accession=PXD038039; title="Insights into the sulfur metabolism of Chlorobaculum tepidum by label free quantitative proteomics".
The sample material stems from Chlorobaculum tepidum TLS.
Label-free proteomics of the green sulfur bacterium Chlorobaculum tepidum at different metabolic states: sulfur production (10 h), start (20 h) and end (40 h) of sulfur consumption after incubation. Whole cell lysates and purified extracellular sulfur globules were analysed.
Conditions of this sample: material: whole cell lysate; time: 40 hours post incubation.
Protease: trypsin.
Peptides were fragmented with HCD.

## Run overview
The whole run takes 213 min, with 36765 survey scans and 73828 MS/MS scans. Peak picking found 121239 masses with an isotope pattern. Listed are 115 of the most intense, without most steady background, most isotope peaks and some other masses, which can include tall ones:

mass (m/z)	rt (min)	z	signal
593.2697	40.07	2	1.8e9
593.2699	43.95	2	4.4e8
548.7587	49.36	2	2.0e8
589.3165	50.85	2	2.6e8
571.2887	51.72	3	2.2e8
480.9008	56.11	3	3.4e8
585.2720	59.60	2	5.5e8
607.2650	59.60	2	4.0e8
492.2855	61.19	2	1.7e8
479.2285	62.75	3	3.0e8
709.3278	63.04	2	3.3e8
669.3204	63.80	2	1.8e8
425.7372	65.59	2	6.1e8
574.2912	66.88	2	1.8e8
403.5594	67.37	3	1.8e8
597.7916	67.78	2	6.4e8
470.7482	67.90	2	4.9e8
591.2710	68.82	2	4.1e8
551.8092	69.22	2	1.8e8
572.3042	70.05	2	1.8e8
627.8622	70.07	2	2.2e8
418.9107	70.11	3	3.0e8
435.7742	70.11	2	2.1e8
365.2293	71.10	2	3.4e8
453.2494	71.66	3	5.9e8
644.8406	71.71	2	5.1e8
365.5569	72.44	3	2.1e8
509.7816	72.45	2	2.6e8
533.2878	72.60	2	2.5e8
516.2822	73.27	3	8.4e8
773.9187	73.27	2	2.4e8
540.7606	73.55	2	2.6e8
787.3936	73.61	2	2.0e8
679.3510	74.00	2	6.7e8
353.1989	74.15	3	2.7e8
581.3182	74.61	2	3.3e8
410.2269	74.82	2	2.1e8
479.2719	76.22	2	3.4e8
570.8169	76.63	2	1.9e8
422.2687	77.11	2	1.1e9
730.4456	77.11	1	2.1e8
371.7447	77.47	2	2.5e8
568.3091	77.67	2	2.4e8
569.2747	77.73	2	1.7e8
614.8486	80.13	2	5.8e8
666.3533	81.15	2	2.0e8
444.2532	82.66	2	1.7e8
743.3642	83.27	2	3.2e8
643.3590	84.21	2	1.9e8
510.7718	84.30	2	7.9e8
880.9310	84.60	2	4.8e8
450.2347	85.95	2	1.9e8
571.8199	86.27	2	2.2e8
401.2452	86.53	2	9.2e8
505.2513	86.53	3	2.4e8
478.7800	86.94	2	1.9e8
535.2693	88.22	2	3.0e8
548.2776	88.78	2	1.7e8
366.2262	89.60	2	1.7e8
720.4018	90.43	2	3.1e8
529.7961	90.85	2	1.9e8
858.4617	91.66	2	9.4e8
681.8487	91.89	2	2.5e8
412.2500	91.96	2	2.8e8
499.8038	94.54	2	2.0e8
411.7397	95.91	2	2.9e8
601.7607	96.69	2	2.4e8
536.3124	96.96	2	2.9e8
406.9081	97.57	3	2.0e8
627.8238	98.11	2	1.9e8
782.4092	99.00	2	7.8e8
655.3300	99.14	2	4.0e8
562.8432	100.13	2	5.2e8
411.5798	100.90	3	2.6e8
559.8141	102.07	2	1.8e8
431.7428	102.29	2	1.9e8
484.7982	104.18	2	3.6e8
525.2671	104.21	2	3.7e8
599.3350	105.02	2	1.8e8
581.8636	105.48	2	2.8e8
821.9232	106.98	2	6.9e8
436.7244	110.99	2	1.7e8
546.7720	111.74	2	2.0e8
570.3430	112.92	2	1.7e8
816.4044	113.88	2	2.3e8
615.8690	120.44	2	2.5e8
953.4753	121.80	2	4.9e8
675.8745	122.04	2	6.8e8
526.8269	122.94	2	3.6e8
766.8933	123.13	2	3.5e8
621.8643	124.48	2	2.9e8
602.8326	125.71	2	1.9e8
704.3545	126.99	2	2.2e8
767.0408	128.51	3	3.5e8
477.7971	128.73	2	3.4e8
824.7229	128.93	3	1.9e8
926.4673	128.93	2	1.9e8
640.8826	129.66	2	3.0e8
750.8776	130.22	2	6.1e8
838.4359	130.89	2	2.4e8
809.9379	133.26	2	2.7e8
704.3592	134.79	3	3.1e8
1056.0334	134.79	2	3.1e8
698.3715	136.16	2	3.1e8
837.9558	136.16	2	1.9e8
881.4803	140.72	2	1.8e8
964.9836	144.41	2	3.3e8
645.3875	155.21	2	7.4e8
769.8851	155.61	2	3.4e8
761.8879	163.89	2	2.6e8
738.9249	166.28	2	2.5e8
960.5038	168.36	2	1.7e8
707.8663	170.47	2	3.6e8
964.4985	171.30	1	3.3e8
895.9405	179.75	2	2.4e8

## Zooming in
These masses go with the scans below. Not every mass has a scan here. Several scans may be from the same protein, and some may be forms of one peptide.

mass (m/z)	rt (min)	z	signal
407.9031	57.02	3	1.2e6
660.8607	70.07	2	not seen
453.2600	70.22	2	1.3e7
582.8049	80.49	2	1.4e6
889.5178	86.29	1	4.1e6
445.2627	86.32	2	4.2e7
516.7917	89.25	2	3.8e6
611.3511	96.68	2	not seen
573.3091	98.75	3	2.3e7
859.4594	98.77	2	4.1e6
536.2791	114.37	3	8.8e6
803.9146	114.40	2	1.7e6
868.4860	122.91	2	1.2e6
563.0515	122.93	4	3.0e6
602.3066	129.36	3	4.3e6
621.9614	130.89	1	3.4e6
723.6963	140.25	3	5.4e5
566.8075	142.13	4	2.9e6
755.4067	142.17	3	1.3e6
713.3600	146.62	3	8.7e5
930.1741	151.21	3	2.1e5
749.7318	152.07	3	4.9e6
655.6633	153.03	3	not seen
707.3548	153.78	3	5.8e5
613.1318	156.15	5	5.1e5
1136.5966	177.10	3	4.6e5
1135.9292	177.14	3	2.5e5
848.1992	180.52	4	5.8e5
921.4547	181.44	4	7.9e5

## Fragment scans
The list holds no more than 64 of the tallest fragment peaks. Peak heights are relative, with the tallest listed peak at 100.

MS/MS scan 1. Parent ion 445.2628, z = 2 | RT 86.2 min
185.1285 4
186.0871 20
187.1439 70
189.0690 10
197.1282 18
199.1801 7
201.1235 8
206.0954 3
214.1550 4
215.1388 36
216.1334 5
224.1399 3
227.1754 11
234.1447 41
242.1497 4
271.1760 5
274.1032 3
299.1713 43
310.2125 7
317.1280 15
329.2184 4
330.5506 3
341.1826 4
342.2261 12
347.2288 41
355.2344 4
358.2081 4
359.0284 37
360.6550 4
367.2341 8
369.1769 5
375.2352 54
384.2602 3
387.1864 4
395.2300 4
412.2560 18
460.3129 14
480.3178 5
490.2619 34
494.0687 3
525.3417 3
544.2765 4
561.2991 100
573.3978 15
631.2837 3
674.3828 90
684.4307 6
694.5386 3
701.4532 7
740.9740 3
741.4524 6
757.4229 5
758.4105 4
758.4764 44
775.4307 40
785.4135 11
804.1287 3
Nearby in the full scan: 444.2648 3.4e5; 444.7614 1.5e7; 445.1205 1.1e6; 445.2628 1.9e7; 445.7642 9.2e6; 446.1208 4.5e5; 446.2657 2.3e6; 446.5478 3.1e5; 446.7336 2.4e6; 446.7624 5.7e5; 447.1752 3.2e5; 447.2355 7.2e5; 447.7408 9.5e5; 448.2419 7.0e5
Peak annotations: 234.1447 = y2 +SK, 347.2288 = y3 +L, 460.3129 = y4 +I, 573.3978 = y5 +L, 701.4532 = y6 +Q, 758.4764 = y7 +G, 189.0690 = b2 +MG, 317.1280 = b3 +Q, 216.1334 = y2-H2O, 329.2184 = y3-H2O, 684.4307 = y6-NH3, 342.2261 = y6-H2O(2+), 741.4524 = y7-NH3, 299.1713 = internal GQL, 355.2344 = internal QLI, 412.2560 = internal GQLI
Call: MGQLILSK (confident)
Another precursor seems to contribute: LTIADSIR (2+, m/z 444.76): 215.1388 = b2, 375.2352 = y3, 490.2619 = y4, 561.2991 = y5, 674.3828 = y6, 775.4307 = y7

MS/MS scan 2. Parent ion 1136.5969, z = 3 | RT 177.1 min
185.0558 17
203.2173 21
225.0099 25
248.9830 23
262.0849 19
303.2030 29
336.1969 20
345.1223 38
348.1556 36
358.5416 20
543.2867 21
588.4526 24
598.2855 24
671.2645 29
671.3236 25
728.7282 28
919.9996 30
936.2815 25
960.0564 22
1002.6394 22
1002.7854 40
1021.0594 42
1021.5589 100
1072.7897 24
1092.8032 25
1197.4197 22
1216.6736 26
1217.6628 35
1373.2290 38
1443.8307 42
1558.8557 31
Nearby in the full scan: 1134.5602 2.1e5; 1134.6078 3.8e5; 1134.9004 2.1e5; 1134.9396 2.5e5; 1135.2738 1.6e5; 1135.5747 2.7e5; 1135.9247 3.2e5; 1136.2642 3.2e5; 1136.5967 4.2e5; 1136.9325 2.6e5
Peak annotations: 303.2030 = y3 +VGK, 1216.6736 = y11, 1443.8307 = y13 +VK, 1558.8557 = y14 +D, 1021.0594 = y19(2+), 262.0849 = b3 +GGM[Oxidation], 345.1223 = b4-H2O, 348.1556 = internal EAF, 598.2855 = internal PGSQID, 1021.5589 = y19(2+) 13C
Call: GGM[Oxidation]TVSLSGVEAFLPGSQIDVKPVRDFDALVGK picked at isotope +2 (tentative)

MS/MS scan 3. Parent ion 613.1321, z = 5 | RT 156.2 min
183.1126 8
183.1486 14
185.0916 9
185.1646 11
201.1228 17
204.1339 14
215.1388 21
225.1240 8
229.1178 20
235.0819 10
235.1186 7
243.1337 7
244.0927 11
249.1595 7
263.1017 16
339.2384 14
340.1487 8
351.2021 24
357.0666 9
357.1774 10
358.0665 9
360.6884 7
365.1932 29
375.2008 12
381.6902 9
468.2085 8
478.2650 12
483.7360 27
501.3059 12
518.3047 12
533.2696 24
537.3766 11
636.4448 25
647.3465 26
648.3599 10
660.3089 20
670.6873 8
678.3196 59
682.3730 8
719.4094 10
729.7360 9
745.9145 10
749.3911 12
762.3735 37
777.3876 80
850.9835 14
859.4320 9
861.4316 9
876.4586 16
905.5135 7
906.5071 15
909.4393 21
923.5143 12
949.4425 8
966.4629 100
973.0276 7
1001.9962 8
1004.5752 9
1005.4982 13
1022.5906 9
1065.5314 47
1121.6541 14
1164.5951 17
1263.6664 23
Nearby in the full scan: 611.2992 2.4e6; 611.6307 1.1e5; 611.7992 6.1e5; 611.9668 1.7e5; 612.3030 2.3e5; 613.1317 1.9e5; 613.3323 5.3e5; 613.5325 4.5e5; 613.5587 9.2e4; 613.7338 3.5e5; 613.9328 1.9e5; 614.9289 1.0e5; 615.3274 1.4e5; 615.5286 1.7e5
Peak annotations: 518.3047 = y4, 647.3465 = y5 +E, 762.3735 = y6 +D, 381.6902 = y6(2+), 909.4393 = y7 +F, 966.4629 = y8 +G, 483.7360 = y8(2+), 1065.5314 = y9 +V, 533.2696 = y9(2+), 1164.5951 = y10 +V, 1263.6664 = y11 +V, 745.9145 = y13(2+) +KV, 850.9835 = y15(2+) +PI, 365.1932 = b3 +INH, 678.3196 = b6 +PSE, 777.3876 = b7 +V, 876.4586 = b8 +V, 1005.4982 = b9 +E, 949.4425 = y8-NH3, 906.5071 = y16-NH3(2+), 660.3089 = b6-H2O, 859.4320 = b8-NH3, 749.3911 = a7, 185.0916 = internal PS, 201.1228 = internal EV-CO, 215.1388 = internal EL-CO, 225.1240 = internal EL-H2O, 229.1178 = internal EV, 235.1186 = internal HP, 243.1337 = internal EL, 244.0927 = internal DQ, 263.1017 = internal FD, 339.2384 = internal PIK, 357.1774 = internal LDQ, 537.3766 = internal PIKVV, 636.4448 = internal PIKVVV
Call: INHPSEVVELDQPIKVVVVGFDENTKR (confident)

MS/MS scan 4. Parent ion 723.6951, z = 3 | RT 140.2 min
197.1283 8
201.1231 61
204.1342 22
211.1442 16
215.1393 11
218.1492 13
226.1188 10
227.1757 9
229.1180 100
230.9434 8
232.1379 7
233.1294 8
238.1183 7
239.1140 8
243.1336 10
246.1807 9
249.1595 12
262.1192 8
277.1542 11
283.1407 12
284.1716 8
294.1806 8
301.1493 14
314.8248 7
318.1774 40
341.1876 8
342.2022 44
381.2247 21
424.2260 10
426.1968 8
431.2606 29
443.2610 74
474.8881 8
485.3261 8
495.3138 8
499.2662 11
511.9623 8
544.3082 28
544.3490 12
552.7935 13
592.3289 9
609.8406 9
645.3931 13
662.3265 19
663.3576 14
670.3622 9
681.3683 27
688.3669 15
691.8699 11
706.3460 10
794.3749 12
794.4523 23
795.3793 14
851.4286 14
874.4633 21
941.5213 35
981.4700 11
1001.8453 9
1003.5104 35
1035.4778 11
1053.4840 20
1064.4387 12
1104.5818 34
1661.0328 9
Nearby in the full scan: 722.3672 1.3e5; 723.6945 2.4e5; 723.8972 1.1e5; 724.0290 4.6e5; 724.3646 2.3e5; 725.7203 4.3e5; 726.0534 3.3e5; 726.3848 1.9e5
Peak annotations: 204.1342 = y2 +GK, 318.1774 = y3 +N, 431.2606 = y4 +I, 544.3490 = y5 +I, 645.3931 = y6 +T, 874.4633 = y8 +ND, 1003.5104 = y9 +E, 688.3669 = b5, 851.4286 = b6 +Y, 1053.4840 = b8 +DS, 301.1493 = y3-NH3, 670.3622 = b5-H2O, 1035.4778 = b8-H2O
Call: IW[Dioxidation]DKIYDSIENDTIINGK (leaning)

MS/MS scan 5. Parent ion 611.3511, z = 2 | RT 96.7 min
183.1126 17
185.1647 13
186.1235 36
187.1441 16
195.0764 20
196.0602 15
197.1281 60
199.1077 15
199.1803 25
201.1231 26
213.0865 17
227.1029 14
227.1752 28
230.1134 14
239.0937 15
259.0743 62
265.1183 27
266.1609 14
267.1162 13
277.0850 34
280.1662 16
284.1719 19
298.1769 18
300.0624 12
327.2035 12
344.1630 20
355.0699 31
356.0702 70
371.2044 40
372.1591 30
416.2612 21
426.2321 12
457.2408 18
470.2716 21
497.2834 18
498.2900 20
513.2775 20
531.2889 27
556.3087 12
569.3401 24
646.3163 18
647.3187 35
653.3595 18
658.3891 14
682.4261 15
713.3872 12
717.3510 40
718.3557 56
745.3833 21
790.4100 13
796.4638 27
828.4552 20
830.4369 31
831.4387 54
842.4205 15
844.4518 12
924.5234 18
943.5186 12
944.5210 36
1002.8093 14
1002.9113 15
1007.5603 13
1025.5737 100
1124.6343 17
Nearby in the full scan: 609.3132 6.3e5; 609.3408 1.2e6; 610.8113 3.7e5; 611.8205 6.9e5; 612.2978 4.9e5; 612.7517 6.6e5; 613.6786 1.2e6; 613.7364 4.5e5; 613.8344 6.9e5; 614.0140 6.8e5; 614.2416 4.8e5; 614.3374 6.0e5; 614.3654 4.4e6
Peak annotations: 284.1719 = y2 +HK, 371.2044 = y3 +S, 470.2716 = y4 +V, 569.3401 = y5 +V, 682.4261 = y6 +I, 796.4638 = y7 +N, 924.5234 = y8 +Q, 1025.5737 = y9 +T, 1124.6343 = y10 +V, 197.1281 = b2 +PV, 298.1769 = b3 +T, 426.2321 = b4 +Q, 653.3595 = b6 +NI, 266.1609 = y2-H2O, 1007.5603 = y9-H2O, 280.1662 = b3-H2O, 327.2035 = internal NIV, 457.2408 = internal TQNI
Call: PVTQNIVVSHK (confident)

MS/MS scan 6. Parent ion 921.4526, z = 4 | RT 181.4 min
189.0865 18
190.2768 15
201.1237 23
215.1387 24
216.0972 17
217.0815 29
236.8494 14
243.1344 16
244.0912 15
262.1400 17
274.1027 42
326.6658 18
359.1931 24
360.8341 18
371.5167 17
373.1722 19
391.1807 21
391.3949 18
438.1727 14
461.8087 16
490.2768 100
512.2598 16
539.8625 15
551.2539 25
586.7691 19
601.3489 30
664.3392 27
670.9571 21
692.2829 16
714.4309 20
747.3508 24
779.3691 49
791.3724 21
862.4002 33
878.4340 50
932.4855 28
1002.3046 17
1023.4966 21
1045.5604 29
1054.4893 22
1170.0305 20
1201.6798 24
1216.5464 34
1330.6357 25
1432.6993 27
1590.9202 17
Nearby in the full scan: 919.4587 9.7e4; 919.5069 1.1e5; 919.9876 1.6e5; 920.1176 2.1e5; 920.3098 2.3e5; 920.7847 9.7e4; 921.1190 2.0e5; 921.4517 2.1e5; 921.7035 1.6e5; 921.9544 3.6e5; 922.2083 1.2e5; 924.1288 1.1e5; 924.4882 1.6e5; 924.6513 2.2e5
Peak annotations: 262.1400 = y2 +DK, 391.1807 = y3 +E, 747.3508 = y6 +ENI, 1023.4966 = y8 +YL, 217.0815 = b2 +SE, 274.1027 = b3 +G, 1330.6357 = b24(2+), 373.1722 = y3-H2O, 189.0865 = a2
Call: SEGIVSLLEFRDDDEIKVGDDVEVYLENIEDK (tentative)

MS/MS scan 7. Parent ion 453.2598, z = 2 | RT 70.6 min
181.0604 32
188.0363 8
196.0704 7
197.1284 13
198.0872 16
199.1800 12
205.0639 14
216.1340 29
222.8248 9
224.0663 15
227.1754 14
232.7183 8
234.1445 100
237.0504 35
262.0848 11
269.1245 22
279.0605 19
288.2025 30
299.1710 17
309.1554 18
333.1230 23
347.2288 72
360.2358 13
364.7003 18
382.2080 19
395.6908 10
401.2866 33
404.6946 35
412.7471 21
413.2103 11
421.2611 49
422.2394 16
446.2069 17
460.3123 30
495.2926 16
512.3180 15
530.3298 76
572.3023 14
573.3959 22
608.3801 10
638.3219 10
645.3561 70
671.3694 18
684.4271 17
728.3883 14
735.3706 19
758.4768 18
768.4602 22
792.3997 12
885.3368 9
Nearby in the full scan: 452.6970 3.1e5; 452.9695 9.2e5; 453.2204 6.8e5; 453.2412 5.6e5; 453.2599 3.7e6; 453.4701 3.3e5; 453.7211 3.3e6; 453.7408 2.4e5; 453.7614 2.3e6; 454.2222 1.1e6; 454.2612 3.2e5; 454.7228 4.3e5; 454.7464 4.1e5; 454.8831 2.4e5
Compared with scan 1, this peptide measures about 15.99 Da heavier. Shared peaks include that scan's y2, y3, y4, y5 and y7. Moved by the same mass: scan 1's b2 to 205.0639, b3 to 333.1230.
Peak annotations: 234.1445 = y2 +SK, 347.2288 = y3 +L, 460.3123 = y4 +I, 573.3959 = y5 +L, 758.4768 = y7 +GQ, 205.0639 = b2 +M[Oxidation]G, 333.1230 = b3 +Q, 446.2069 = b4 +L, 216.1340 = y2-H2O, 684.4271 = y6-NH3, 269.1245 = b3-CH4SO, 382.2080 = b4-CH4SO, 495.2926 = b5-CH4SO, 608.3801 = b6-CH4SO, 421.2611 = parent-CH4SO(2+), 299.1710 = internal GQL
Call: M[Oxidation]GQLILSK (confident)

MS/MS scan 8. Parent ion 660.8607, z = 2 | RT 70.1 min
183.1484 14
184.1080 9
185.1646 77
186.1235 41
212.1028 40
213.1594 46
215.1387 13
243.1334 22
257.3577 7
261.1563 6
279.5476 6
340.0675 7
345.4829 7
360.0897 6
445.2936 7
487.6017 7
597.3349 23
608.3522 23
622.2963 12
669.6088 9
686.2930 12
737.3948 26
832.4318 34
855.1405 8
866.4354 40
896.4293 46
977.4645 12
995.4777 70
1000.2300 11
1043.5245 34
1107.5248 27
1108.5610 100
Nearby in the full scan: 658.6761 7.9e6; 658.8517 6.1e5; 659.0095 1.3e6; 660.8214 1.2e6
Peak annotations: 608.3522 = y5, 737.3948 = y6 +E, 866.4354 = y7 +E, 995.4777 = y8 +E, 1108.5610 = y9 +L, 213.1594 = b2 +VI, 977.4645 = y8-H2O, 185.1646 = a2, 215.1387 = internal LE-CO, 243.1334 = internal LE
Call: VILEEEYAAKR (confident)

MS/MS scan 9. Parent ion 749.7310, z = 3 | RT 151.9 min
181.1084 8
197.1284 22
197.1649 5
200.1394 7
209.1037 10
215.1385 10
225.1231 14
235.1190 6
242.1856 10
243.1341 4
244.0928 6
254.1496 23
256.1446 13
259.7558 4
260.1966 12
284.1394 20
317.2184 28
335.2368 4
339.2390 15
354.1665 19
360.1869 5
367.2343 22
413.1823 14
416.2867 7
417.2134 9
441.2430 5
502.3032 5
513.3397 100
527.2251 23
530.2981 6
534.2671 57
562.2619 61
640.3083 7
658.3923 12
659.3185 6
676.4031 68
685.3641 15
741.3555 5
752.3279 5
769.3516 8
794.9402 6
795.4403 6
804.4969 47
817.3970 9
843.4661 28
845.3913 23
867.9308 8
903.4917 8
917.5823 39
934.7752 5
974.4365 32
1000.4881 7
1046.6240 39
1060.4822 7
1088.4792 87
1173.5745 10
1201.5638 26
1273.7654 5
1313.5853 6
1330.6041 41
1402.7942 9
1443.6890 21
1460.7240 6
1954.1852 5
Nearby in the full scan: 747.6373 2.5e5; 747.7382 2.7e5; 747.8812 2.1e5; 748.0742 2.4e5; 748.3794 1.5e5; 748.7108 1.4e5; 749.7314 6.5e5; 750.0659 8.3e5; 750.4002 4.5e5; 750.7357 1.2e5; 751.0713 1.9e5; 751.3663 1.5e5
Peak annotations: 260.1966 = y2 +IK, 317.2184 = y3 +G, 416.2867 = y4 +V, 513.3397 = y5 +P, 676.4031 = y6 +Y, 804.4969 = y7 +K, 917.5823 = y8 +I, 1046.6240 = y9 +E, 1402.7942 = y12 +ENI, 794.9402 = y13(2+) +W, 843.4661 = y14(2+) +P, 225.1231 = b2 +[Gln->pyro-Glu]-QL, 354.1665 = b3 +E, 562.2619 = b5 +AH, 659.3185 = b6 +P, 845.3913 = b7 +W, 974.4365 = b8 +E, 1088.4792 = b9 +N, 1201.5638 = b10 +I, 1330.6041 = b11 +E, 1443.6890 = b12 +I, 867.9308 = b14(2+) +KY, 242.1856 = y2-H2O, 1313.5853 = b11-NH3, 197.1284 = a2, 534.2671 = a5, 817.3970 = a7, 1060.4822 = a9, 1173.5745 = a10, 181.1084 = internal AH-CO, 209.1037 = internal AH, 215.1385 = internal LE-CO, 235.1190 = internal HP, 243.1341 = internal LE, 244.0928 = internal EN, 254.1496 = internal PVG, 256.1446 = internal PW-CO, 284.1394 = internal PW, 367.2343 = internal PVGI, 413.1823 = internal PWE, 417.2134 = internal YPVG, 502.3032 = internal IKYP, 527.2251 = internal PWEN, 640.3083 = internal PWENI, 769.3516 = internal PWENIE, 795.4403 = y13(2+) 13C
Call: [Gln->pyro-Glu]-QLEAHPWENIEIKYPVGIK (confident)

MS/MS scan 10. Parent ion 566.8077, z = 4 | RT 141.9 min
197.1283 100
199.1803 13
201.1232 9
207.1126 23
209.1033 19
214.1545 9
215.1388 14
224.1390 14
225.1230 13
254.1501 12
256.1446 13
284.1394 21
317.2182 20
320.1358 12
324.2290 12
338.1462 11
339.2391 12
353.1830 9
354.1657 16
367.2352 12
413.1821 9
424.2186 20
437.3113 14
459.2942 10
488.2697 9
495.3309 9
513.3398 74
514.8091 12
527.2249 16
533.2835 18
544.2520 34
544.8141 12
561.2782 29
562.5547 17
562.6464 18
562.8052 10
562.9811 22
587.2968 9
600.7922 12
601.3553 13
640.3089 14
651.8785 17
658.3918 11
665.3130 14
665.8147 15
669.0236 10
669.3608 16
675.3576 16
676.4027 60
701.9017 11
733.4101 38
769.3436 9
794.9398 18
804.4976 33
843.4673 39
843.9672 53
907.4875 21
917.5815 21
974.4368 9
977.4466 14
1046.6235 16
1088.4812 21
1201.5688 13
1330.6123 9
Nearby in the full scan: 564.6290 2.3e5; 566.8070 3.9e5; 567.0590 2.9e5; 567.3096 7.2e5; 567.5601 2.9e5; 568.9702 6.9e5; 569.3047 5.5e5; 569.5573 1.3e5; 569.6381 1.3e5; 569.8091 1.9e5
Compared with scan 9, the neutral mass is about 17.03 Da heavier. Shared peaks include scan 9's y3, y5, y6, y7, y8, y9, y13(2+) and y14(2+).
Peak annotations: 317.2182 = y3 +GIK, 513.3398 = y5 +PV, 676.4027 = y6 +Y, 804.4976 = y7 +K, 917.5815 = y8 +I, 459.2942 = y8(2+), 1046.6235 = y9 +E, 701.9017 = y12(2+) +ENI, 794.9398 = y13(2+) +W, 843.4673 = y14(2+) +P, 562.6464 = y14(3+), 514.8091 = y9-H2O(2+), 224.1390 = b2-H2O, 225.1230 = b2-NH3, 353.1830 = b3-H2O, 354.1657 = b3-NH3, 424.2186 = b4-H2O, 561.2782 = b5-H2O, 974.4368 = b8-NH3, 1088.4812 = b9-NH3, 544.2520 = b9-H2O(2+), 1201.5688 = b10-NH3, 600.7922 = b10-H2O(2+), 1330.6123 = b11-NH3, 665.3130 = b11-H2O(2+), 214.1545 = a2, 562.5547 = parent-NH3(4+), 197.1283 = internal PV, 209.1033 = internal AH, 254.1501 = internal PVG, 256.1446 = internal PW-CO, 284.1394 = internal PW, 320.1358 = internal EAH-H2O, 338.1462 = internal EAH, 367.2352 = internal PVGI, 413.1821 = internal PWE, 527.2249 = internal PWEN, 640.3089 = internal PWENI, 562.8052 = parent-NH3(4+) 13C, 562.9811 = y14(3+) 13C, 665.8147 = b11-H2O(2+) 13C, 843.9672 = y14(2+) 13C
Call: QLEAHPWENIEIKYPVGIK (confident)

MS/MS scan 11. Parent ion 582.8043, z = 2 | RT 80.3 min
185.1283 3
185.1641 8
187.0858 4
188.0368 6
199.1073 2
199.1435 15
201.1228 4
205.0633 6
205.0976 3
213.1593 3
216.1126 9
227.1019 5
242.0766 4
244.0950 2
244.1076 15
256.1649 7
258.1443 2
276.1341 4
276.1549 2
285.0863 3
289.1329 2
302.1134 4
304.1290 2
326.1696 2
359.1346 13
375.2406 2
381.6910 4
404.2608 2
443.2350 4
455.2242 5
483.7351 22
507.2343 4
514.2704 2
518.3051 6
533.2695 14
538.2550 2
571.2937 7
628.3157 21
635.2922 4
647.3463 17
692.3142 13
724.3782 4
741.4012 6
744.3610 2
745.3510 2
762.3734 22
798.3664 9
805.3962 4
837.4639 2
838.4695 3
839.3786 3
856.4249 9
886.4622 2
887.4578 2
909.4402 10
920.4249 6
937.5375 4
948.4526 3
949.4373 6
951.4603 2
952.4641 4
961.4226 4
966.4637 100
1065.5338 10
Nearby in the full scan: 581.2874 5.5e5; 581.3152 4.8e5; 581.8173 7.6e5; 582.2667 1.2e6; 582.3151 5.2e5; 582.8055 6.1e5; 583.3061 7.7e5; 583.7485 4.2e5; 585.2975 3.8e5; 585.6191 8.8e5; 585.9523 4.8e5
Against scan 3, the neutral mass is about 1897.03 Da lighter. Recurring here: scan 3's y5, y6, y6(2+), y7, y8, y8(2+), y9 and y9(2+).
Peak annotations: 404.2608 = y3 +TKR, 518.3051 = y4 +N, 647.3463 = y5 +E, 762.3734 = y6 +D, 381.6910 = y6(2+), 909.4402 = y7 +F, 455.2242 = y7(2+), 966.4637 = y8 +G, 483.7351 = y8(2+), 1065.5338 = y9 +V, 533.2695 = y9(2+), 199.1435 = b2 +VV, 256.1649 = b3 +G, 744.3610 = y6-H2O, 745.3510 = y6-NH3, 948.4526 = y8-H2O, 949.4373 = y8-NH3, 205.0976 = internal GF, 244.0950 = internal EN
Call: VVGFDENTKR (confident)

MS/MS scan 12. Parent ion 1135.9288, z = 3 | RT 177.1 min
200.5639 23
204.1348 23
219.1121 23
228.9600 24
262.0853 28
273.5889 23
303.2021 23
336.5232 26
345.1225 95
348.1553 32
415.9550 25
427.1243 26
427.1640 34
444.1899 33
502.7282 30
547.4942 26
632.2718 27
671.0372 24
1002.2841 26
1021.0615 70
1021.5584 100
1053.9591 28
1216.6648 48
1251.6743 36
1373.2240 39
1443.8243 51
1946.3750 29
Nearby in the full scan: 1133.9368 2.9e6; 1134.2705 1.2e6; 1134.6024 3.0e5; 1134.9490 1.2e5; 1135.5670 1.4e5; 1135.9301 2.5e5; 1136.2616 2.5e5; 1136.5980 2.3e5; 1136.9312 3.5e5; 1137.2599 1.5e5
Peak annotations: 204.1348 = y2 +GK, 303.2021 = y3 +V, 1216.6648 = y11, 1443.8243 = y13 +VK, 1021.0615 = y19(2+), 262.0853 = b3 +GGM[Oxidation], 345.1225 = b4-H2O, 444.1899 = b5-H2O, 348.1553 = internal M[Oxidation]TV, 1021.5584 = y19(2+) 13C
Call: GGM[Oxidation]TVSLSGVEAFLPGSQIDVKPVRDFDALVGK (tentative)

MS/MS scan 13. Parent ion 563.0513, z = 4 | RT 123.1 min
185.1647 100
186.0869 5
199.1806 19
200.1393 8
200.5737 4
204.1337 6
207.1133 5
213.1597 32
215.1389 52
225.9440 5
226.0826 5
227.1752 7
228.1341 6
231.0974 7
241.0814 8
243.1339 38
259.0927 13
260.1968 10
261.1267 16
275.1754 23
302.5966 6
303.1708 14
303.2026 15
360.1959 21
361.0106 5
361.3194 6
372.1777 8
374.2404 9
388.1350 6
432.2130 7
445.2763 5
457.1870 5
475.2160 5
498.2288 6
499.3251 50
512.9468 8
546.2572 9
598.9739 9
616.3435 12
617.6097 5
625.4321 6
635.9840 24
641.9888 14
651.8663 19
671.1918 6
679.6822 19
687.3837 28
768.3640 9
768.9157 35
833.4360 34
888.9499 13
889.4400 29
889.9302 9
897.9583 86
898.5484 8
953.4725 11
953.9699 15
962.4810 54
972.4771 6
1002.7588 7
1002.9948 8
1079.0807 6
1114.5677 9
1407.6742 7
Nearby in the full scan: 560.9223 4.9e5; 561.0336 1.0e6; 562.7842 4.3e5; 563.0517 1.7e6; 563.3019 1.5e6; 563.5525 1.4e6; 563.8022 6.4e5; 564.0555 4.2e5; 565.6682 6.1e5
Peak annotations: 260.1968 = y2 +IK, 374.2404 = y3 +N, 445.2763 = y4 +A, 616.3435 = y10(2+), 687.3837 = y12(2+) +AA, 768.9157 = y13(2+) +Y, 512.9468 = y13(3+), 833.4360 = y14(2+) +E, 897.9583 = y15(2+) +E, 598.9739 = y15(3+), 962.4810 = y16(2+) +E, 641.9888 = y16(3+), 679.6822 = y17(3+) +L, 213.1597 = b2 +VI, 888.9499 = y15-H2O(2+), 889.4400 = y15-NH3(2+), 953.4725 = y16-H2O(2+), 953.9699 = y16-NH3(2+), 185.1647 = a2, 186.0869 = internal AN, 199.1806 = internal IL-CO, 200.1393 = internal AK, 215.1389 = internal LE-CO, 227.1752 = internal IL, 228.1341 = internal NI, 231.0974 = internal EE-CO, 241.0814 = internal EE-H2O, 243.1339 = internal LE, 259.0927 = internal EE, 372.1777 = internal LEE, 388.1350 = internal EEE
Call: VILEEEYAAKREEMLANIK (confident)

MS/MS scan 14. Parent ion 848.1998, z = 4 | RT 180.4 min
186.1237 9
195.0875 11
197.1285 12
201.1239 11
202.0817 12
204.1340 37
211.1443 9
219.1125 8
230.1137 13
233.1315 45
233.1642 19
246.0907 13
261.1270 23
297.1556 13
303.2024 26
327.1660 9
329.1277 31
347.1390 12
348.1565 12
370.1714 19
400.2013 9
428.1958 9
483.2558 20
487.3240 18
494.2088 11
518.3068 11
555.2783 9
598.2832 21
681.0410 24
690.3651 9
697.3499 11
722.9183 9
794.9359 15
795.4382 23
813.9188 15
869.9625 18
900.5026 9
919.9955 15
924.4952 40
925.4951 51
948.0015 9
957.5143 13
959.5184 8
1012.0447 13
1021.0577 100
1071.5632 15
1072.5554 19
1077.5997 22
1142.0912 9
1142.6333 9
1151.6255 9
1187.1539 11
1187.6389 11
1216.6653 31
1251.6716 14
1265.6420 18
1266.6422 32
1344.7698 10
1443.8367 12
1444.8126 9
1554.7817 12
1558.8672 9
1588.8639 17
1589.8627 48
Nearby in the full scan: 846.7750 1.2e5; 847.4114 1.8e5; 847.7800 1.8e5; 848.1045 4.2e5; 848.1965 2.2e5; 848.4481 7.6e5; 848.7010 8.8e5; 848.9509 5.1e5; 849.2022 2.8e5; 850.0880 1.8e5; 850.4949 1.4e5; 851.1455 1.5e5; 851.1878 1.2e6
Peak annotations: 204.1340 = y2 +GK, 303.2024 = y3 +V, 487.3240 = y5 +AL, 1216.6653 = y11, 1344.7698 = y12 +K, 1443.8367 = y13 +V, 1558.8672 = y14 +D, 900.5026 = y16(2+) +QI, 1021.0577 = y19(2+) +PGS, 681.0410 = y19(3+), 1077.5997 = y20(2+) +L, 246.0907 = b3 +GGM, 347.1390 = b4 +T, 186.1237 = y2-H2O, 1012.0447 = y19-H2O(2+), 329.1277 = b4-H2O, 428.1958 = b5-H2O, 370.1714 = internal PGSQ, 483.2558 = internal PGSQI, 598.2832 = internal PGSQID
Call: GGMTVSLSGVEAFLPGSQIDVKPVRDFDALVGK (fairly confident)
Another precursor seems to contribute: M[Oxidation]LSNYTQVPLIGHFPFIASFSR (3+, m/z 847.77): 261.1270 = b2, 348.1565 = b3, 924.4952 = y8, 1071.5632 = y9, 1265.6420 = y11, 1588.8639 = y14

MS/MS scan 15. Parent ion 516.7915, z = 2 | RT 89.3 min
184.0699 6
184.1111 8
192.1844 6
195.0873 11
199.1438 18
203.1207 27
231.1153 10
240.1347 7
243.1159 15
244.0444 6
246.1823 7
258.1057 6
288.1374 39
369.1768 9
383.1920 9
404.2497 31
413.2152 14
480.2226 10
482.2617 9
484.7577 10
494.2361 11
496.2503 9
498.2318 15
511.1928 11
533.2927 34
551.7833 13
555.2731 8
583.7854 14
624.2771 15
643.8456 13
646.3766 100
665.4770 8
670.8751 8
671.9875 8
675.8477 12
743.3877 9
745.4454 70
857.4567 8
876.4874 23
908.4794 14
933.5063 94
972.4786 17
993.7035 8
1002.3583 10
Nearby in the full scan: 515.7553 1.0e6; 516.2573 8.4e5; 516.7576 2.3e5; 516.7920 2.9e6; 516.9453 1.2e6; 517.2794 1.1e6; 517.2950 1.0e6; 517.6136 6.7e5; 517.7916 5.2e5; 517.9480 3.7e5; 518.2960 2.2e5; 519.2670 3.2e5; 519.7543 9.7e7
Peak annotations: 246.1823 = y2 +VK, 404.2497 = y4 +GT, 533.2927 = y5 +E, 646.3766 = y6 +L, 745.4454 = y7 +V, 876.4874 = y8 +M, 933.5063 = y9 +G, 288.1374 = b3 +VGM, 203.1207 = internal MV-CO, 231.1153 = internal MV
Call: VGMVLEGTVK (confident)

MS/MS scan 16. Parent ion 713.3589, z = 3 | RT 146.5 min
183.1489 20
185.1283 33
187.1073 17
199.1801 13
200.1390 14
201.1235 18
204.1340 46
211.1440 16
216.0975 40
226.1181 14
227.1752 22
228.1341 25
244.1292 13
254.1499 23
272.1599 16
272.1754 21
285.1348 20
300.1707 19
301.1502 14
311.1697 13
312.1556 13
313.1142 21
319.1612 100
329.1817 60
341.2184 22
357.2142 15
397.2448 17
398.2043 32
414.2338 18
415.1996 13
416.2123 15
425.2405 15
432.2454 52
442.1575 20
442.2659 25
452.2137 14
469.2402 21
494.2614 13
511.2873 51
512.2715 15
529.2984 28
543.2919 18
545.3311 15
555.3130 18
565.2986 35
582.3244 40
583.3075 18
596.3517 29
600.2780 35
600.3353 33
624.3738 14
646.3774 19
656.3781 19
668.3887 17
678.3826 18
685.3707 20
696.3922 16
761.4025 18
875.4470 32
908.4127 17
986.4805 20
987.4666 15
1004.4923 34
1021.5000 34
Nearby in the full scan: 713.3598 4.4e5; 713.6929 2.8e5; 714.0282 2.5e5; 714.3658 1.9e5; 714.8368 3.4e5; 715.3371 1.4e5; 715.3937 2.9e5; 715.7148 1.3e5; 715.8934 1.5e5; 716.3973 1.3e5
Peak annotations: 204.1340 = y2 +GK, 319.1612 = y3 +N[Deamidated], 432.2454 = y4 +I, 545.3311 = y5 +I, 646.3774 = y6 +T, 761.4025 = y7 +D, 875.4470 = y8 +N, 1004.4923 = y9 +E, 300.1707 = b2 +IW, 415.1996 = b3 +D, 543.2919 = b4 +K, 656.3781 = b5 +I, 1021.5000 = b8 +YDS, 187.1073 = y2-NH3, 301.1502 = y3-H2O, 414.2338 = y4-H2O, 986.4805 = y9-H2O, 987.4666 = y9-NH3, 272.1754 = a2, 357.2142 = internal DKI
Call: IWDKIYDSIENDTIIN[Deamidated]GK (confident)

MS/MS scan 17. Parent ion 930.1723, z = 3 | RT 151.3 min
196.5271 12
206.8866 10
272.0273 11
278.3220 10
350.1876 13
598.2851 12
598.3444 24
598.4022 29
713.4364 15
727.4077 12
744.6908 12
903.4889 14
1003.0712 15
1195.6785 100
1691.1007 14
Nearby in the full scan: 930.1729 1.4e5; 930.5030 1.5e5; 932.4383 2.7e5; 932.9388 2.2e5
Peak annotations: 598.4022 = y5, 713.4364 = y6 +D, 1195.6785 = y11, 598.3444 = y11(2+), 598.2851 = internal PGSQID
Call: VKGGM[Oxidation]TVSLSGVEAFLPGSQIDVKPVR picked at isotope +1 (tentative)

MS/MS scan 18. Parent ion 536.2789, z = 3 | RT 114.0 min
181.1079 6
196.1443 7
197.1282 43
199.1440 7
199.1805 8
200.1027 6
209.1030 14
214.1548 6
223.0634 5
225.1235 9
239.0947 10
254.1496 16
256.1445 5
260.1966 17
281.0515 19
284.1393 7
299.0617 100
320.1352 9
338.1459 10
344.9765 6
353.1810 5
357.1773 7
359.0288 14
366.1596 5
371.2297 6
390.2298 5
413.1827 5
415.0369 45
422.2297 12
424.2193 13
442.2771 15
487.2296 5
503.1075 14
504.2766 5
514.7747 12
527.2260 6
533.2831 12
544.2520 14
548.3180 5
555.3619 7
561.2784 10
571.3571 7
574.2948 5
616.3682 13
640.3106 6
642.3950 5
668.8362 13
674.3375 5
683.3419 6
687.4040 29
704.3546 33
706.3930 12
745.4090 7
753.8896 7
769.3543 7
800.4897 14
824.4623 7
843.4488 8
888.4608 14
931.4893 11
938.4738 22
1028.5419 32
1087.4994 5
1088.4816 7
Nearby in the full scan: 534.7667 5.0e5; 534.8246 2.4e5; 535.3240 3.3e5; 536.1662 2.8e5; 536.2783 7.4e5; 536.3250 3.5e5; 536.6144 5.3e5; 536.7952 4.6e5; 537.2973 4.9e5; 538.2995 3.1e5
Peak annotations: 260.1966 = y2 +IK, 616.3682 = y5 +NIE, 745.4090 = y6 +E, 931.4893 = y7 +W, 1028.5419 = y8 +P, 514.7747 = y8(2+), 683.3419 = y11(2+) +EAH, 371.2297 = y3-H2O, 574.2948 = y9-H2O(2+), 674.3375 = y11-H2O(2+), 225.1235 = b2-NH3, 353.1810 = b3-H2O, 424.2193 = b4-H2O, 561.2784 = b5-H2O, 487.2296 = b8-H2O(2+), 1087.4994 = b9-H2O, 1088.4816 = b9-NH3, 544.2520 = b9-H2O(2+), 214.1548 = a2, 320.1352 = internal EAH-H2O, 338.1459 = internal EAH, 357.1773 = internal ENI, 413.1827 = internal PWE, 527.2260 = internal PWEN, 640.3106 = internal PWENI, 769.3543 = internal PWENIE
Call: QLEAHPWENIEIK (confident)

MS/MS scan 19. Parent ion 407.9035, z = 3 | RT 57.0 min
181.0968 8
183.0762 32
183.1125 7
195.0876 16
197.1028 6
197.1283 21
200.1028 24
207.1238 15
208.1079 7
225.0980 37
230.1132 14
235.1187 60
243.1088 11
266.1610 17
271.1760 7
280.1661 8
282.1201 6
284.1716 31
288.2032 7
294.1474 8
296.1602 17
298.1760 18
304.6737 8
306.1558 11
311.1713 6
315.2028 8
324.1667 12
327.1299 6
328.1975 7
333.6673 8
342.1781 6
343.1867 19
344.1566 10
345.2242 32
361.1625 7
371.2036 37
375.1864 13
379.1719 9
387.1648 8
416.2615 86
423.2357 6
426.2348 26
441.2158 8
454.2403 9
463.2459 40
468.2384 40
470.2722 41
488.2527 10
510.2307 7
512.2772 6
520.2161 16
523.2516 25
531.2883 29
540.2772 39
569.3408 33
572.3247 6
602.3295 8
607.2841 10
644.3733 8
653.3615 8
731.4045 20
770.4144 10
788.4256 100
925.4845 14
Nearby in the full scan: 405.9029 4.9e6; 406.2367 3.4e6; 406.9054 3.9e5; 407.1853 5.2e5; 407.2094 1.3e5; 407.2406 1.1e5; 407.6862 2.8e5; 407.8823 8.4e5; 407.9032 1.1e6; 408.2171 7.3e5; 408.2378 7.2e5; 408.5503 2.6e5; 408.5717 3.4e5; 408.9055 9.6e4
The same neutral mass as scan 5, at another charge, but 40 min earlier. Shared peaks include scan 5's b2, b3, b4, b6, y2, y3, y4 and y5.
Peak annotations: 284.1716 = y2 +HK, 371.2036 = y3 +S, 470.2722 = y4 +V, 569.3408 = y5 +V, 197.1283 = b2 +PV, 298.1760 = b3 +T, 426.2348 = b4 +Q, 540.2772 = b5 +N, 653.3615 = b6 +I, 266.1610 = y2-H2O, 280.1661 = b3-H2O, 523.2516 = b5-NH3, 306.1558 = internal VSH-H2O, 324.1667 = internal VSH, 344.1566 = internal TQN, 423.2357 = internal VVSH
Call: PVTQNIVVSHK (confident)

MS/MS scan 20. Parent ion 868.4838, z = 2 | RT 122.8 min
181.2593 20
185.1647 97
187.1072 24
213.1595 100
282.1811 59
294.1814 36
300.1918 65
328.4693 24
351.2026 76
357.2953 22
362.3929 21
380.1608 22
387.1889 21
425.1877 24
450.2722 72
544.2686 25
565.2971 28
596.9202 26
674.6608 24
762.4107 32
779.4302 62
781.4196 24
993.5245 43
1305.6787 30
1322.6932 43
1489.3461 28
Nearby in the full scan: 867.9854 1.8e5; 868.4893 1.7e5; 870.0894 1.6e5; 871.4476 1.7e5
Peak annotations: 294.1814 = y2 +FK, 351.2026 = y3 +G, 450.2722 = y4 +V, 565.2971 = y5 +D, 779.4302 = y7 +TI, 993.5245 = y9 +DV, 1322.6932 = y12 +SNK, 213.1595 = b2 +IV, 300.1918 = b3 +S, 762.4107 = y7-NH3, 1305.6787 = y12-NH3, 282.1811 = b3-H2O, 185.1647 = a2, 187.1072 = internal VS
Call: IVSISNKDVTIDVGFK picked at isotope +1 (confident)

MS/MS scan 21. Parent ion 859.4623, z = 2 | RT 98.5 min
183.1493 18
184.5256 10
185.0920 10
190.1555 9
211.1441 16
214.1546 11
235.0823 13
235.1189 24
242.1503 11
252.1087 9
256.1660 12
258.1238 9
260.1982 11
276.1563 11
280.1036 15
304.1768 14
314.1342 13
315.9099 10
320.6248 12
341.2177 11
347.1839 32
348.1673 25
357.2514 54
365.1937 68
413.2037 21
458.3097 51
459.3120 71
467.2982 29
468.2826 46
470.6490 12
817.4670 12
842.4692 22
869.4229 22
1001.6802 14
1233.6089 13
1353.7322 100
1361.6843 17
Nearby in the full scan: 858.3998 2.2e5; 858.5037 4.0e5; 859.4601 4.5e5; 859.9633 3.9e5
Peak annotations: 260.1982 = y2 +IK, 357.2514 = y3 +P, 842.4692 = y7, 1353.7322 = y12, 365.1937 = b3 +INH, 1233.6089 = b11, 1361.6843 = b12 +Q, 467.2982 = y4-H2O, 468.2826 = y4-NH3, 347.1839 = b3-H2O, 348.1673 = b3-NH3, 183.1493 = internal PI-CO, 185.0920 = internal PS, 211.1441 = internal PI, 235.1189 = internal HP, 252.1087 = internal NH, 314.1342 = internal PSE, 413.2037 = internal PSEV
Call: INHPSEVVELDQPIK (fairly confident)

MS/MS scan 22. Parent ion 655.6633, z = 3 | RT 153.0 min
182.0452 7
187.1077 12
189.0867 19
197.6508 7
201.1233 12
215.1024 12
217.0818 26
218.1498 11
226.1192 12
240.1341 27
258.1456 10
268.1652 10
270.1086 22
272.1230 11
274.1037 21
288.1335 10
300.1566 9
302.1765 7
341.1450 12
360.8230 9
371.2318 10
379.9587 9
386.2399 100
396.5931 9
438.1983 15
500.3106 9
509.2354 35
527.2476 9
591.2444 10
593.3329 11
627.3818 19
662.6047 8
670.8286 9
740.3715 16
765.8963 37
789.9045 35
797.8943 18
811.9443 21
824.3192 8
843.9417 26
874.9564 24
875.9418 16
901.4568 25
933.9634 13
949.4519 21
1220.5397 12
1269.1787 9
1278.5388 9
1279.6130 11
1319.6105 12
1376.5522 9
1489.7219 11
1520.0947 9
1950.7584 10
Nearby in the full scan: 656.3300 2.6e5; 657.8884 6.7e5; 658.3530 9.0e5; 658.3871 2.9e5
Peak annotations: 1279.6130 = y10, 740.3715 = y12(2+) +SL, 789.9045 = y13(2+) +V, 874.9564 = y15(2+) +GI, 217.0818 = b2 +SE, 274.1037 = b3 +G, 371.2318 = y3-H2O, 189.0867 = a2
Call: SEGIVSLLEFRDDDEIK (fairly confident)

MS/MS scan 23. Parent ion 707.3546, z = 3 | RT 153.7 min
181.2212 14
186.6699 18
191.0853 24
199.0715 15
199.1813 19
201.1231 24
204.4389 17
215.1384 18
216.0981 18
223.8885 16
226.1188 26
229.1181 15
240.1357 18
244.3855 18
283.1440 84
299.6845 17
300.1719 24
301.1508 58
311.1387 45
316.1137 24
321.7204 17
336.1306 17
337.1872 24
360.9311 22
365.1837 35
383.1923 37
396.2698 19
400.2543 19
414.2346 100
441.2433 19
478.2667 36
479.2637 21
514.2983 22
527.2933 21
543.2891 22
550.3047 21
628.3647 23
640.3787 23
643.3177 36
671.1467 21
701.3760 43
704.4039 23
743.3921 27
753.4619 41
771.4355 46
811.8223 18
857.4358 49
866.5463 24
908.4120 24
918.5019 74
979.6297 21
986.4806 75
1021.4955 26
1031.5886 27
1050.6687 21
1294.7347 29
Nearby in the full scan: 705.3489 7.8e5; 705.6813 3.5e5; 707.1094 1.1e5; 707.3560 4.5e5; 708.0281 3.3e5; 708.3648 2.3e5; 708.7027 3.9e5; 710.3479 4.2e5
Relative to scan 16, this peptide measures about 18.01 Da lighter. Shared peaks include that scan's b2, b4 and b8. Shifted by that mass: that scan's y3 to 301.1508, y4 to 414.2346, y6 to 628.3647, y7 to 743.3921, y8 to 857.4358.
Peak annotations: 301.1508 = y3 +N[Ammonia-loss]GK, 414.2346 = y4 +I, 628.3647 = y6 +TI, 743.3921 = y7 +D, 857.4358 = y8 +N, 986.4806 = y9 +E, 300.1719 = b2 +IW, 543.2891 = b4 +DK, 1021.4955 = b8
Call: IWDKIYDSIENDTIIN[Ammonia-loss]GK (leaning)

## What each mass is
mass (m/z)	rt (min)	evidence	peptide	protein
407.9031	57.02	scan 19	PVTQNIVVSHK	rpsA
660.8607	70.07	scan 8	VILEEEYAAKR	rpsA
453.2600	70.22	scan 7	M[Oxidation]GQLILSK	rpsA
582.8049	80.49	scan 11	VVGFDENTKR	rpsA
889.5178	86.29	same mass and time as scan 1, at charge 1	MGQLILSK	rpsA
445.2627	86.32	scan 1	MGQLILSK	rpsA
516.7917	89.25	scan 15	VGMVLEGTVK	rpsA
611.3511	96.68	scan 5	PVTQNIVVSHK	rpsA
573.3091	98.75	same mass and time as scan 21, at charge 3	INHPSEVVELDQPIK	rpsA
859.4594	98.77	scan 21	INHPSEVVELDQPIK	rpsA
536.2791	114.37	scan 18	QLEAHPWENIEIK	rpsA
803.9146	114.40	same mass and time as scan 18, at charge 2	QLEAHPWENIEIK	rpsA
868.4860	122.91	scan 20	IVSISNKDVTIDVGFK picked at isotope +1	rpsA
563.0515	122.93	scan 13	VILEEEYAAKREEMLANIK	rpsA
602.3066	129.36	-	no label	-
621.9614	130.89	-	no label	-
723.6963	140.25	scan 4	IW[Dioxidation]DKIYDSIENDTIINGK (uncertain)	rpsA, if the peptide is right
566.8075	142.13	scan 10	QLEAHPWENIEIKYPVGIK	rpsA
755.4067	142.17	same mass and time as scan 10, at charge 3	QLEAHPWENIEIKYPVGIK	rpsA
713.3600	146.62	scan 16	IWDKIYDSIENDTIIN[Deamidated]GK	rpsA
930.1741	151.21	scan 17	VKGGM[Oxidation]TVSLSGVEAFLPGSQIDVKPVR picked at isotope +1 (uncertain)	rpsA, if the peptide is right
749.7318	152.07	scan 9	[Gln->pyro-Glu]-QLEAHPWENIEIKYPVGIK	rpsA
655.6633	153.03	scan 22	SEGIVSLLEFRDDDEIK	rpsA
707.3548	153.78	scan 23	IWDKIYDSIENDTIIN[Ammonia-loss]GK (uncertain)	rpsA, if the peptide is right
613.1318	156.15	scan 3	INHPSEVVELDQPIKVVVVGFDENTKR	rpsA
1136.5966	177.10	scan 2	GGM[Oxidation]TVSLSGVEAFLPGSQIDVKPVRDFDALVGK picked at isotope +2 (uncertain)	rpsA, if the peptide is right
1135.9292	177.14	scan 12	GGM[Oxidation]TVSLSGVEAFLPGSQIDVKPVRDFDALVGK (uncertain)	rpsA, if the peptide is right
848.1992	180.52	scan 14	GGMTVSLSGVEAFLPGSQIDVKPVRDFDALVGK	rpsA
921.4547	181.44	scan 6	SEGIVSLLEFRDDDEIKVGDDVEVYLENIEDK (uncertain)	rpsA, if the peptide is right

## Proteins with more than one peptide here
- Scans 1, 3, 5, 7, 8, 9, 10, 11, 13, 14, 15, 16, 18, 19, 20, 21 and 22: 14 peptides of 30S ribosomal protein S1 (rpsA, Q8KFN4). These scans cover residues 22-54, 70-77, 85-102, 109-141, 152-191, 219-245 and 252-270 of its 550 residues. Scans 2, 4, 6, 12, 17 and 23 may belong here too.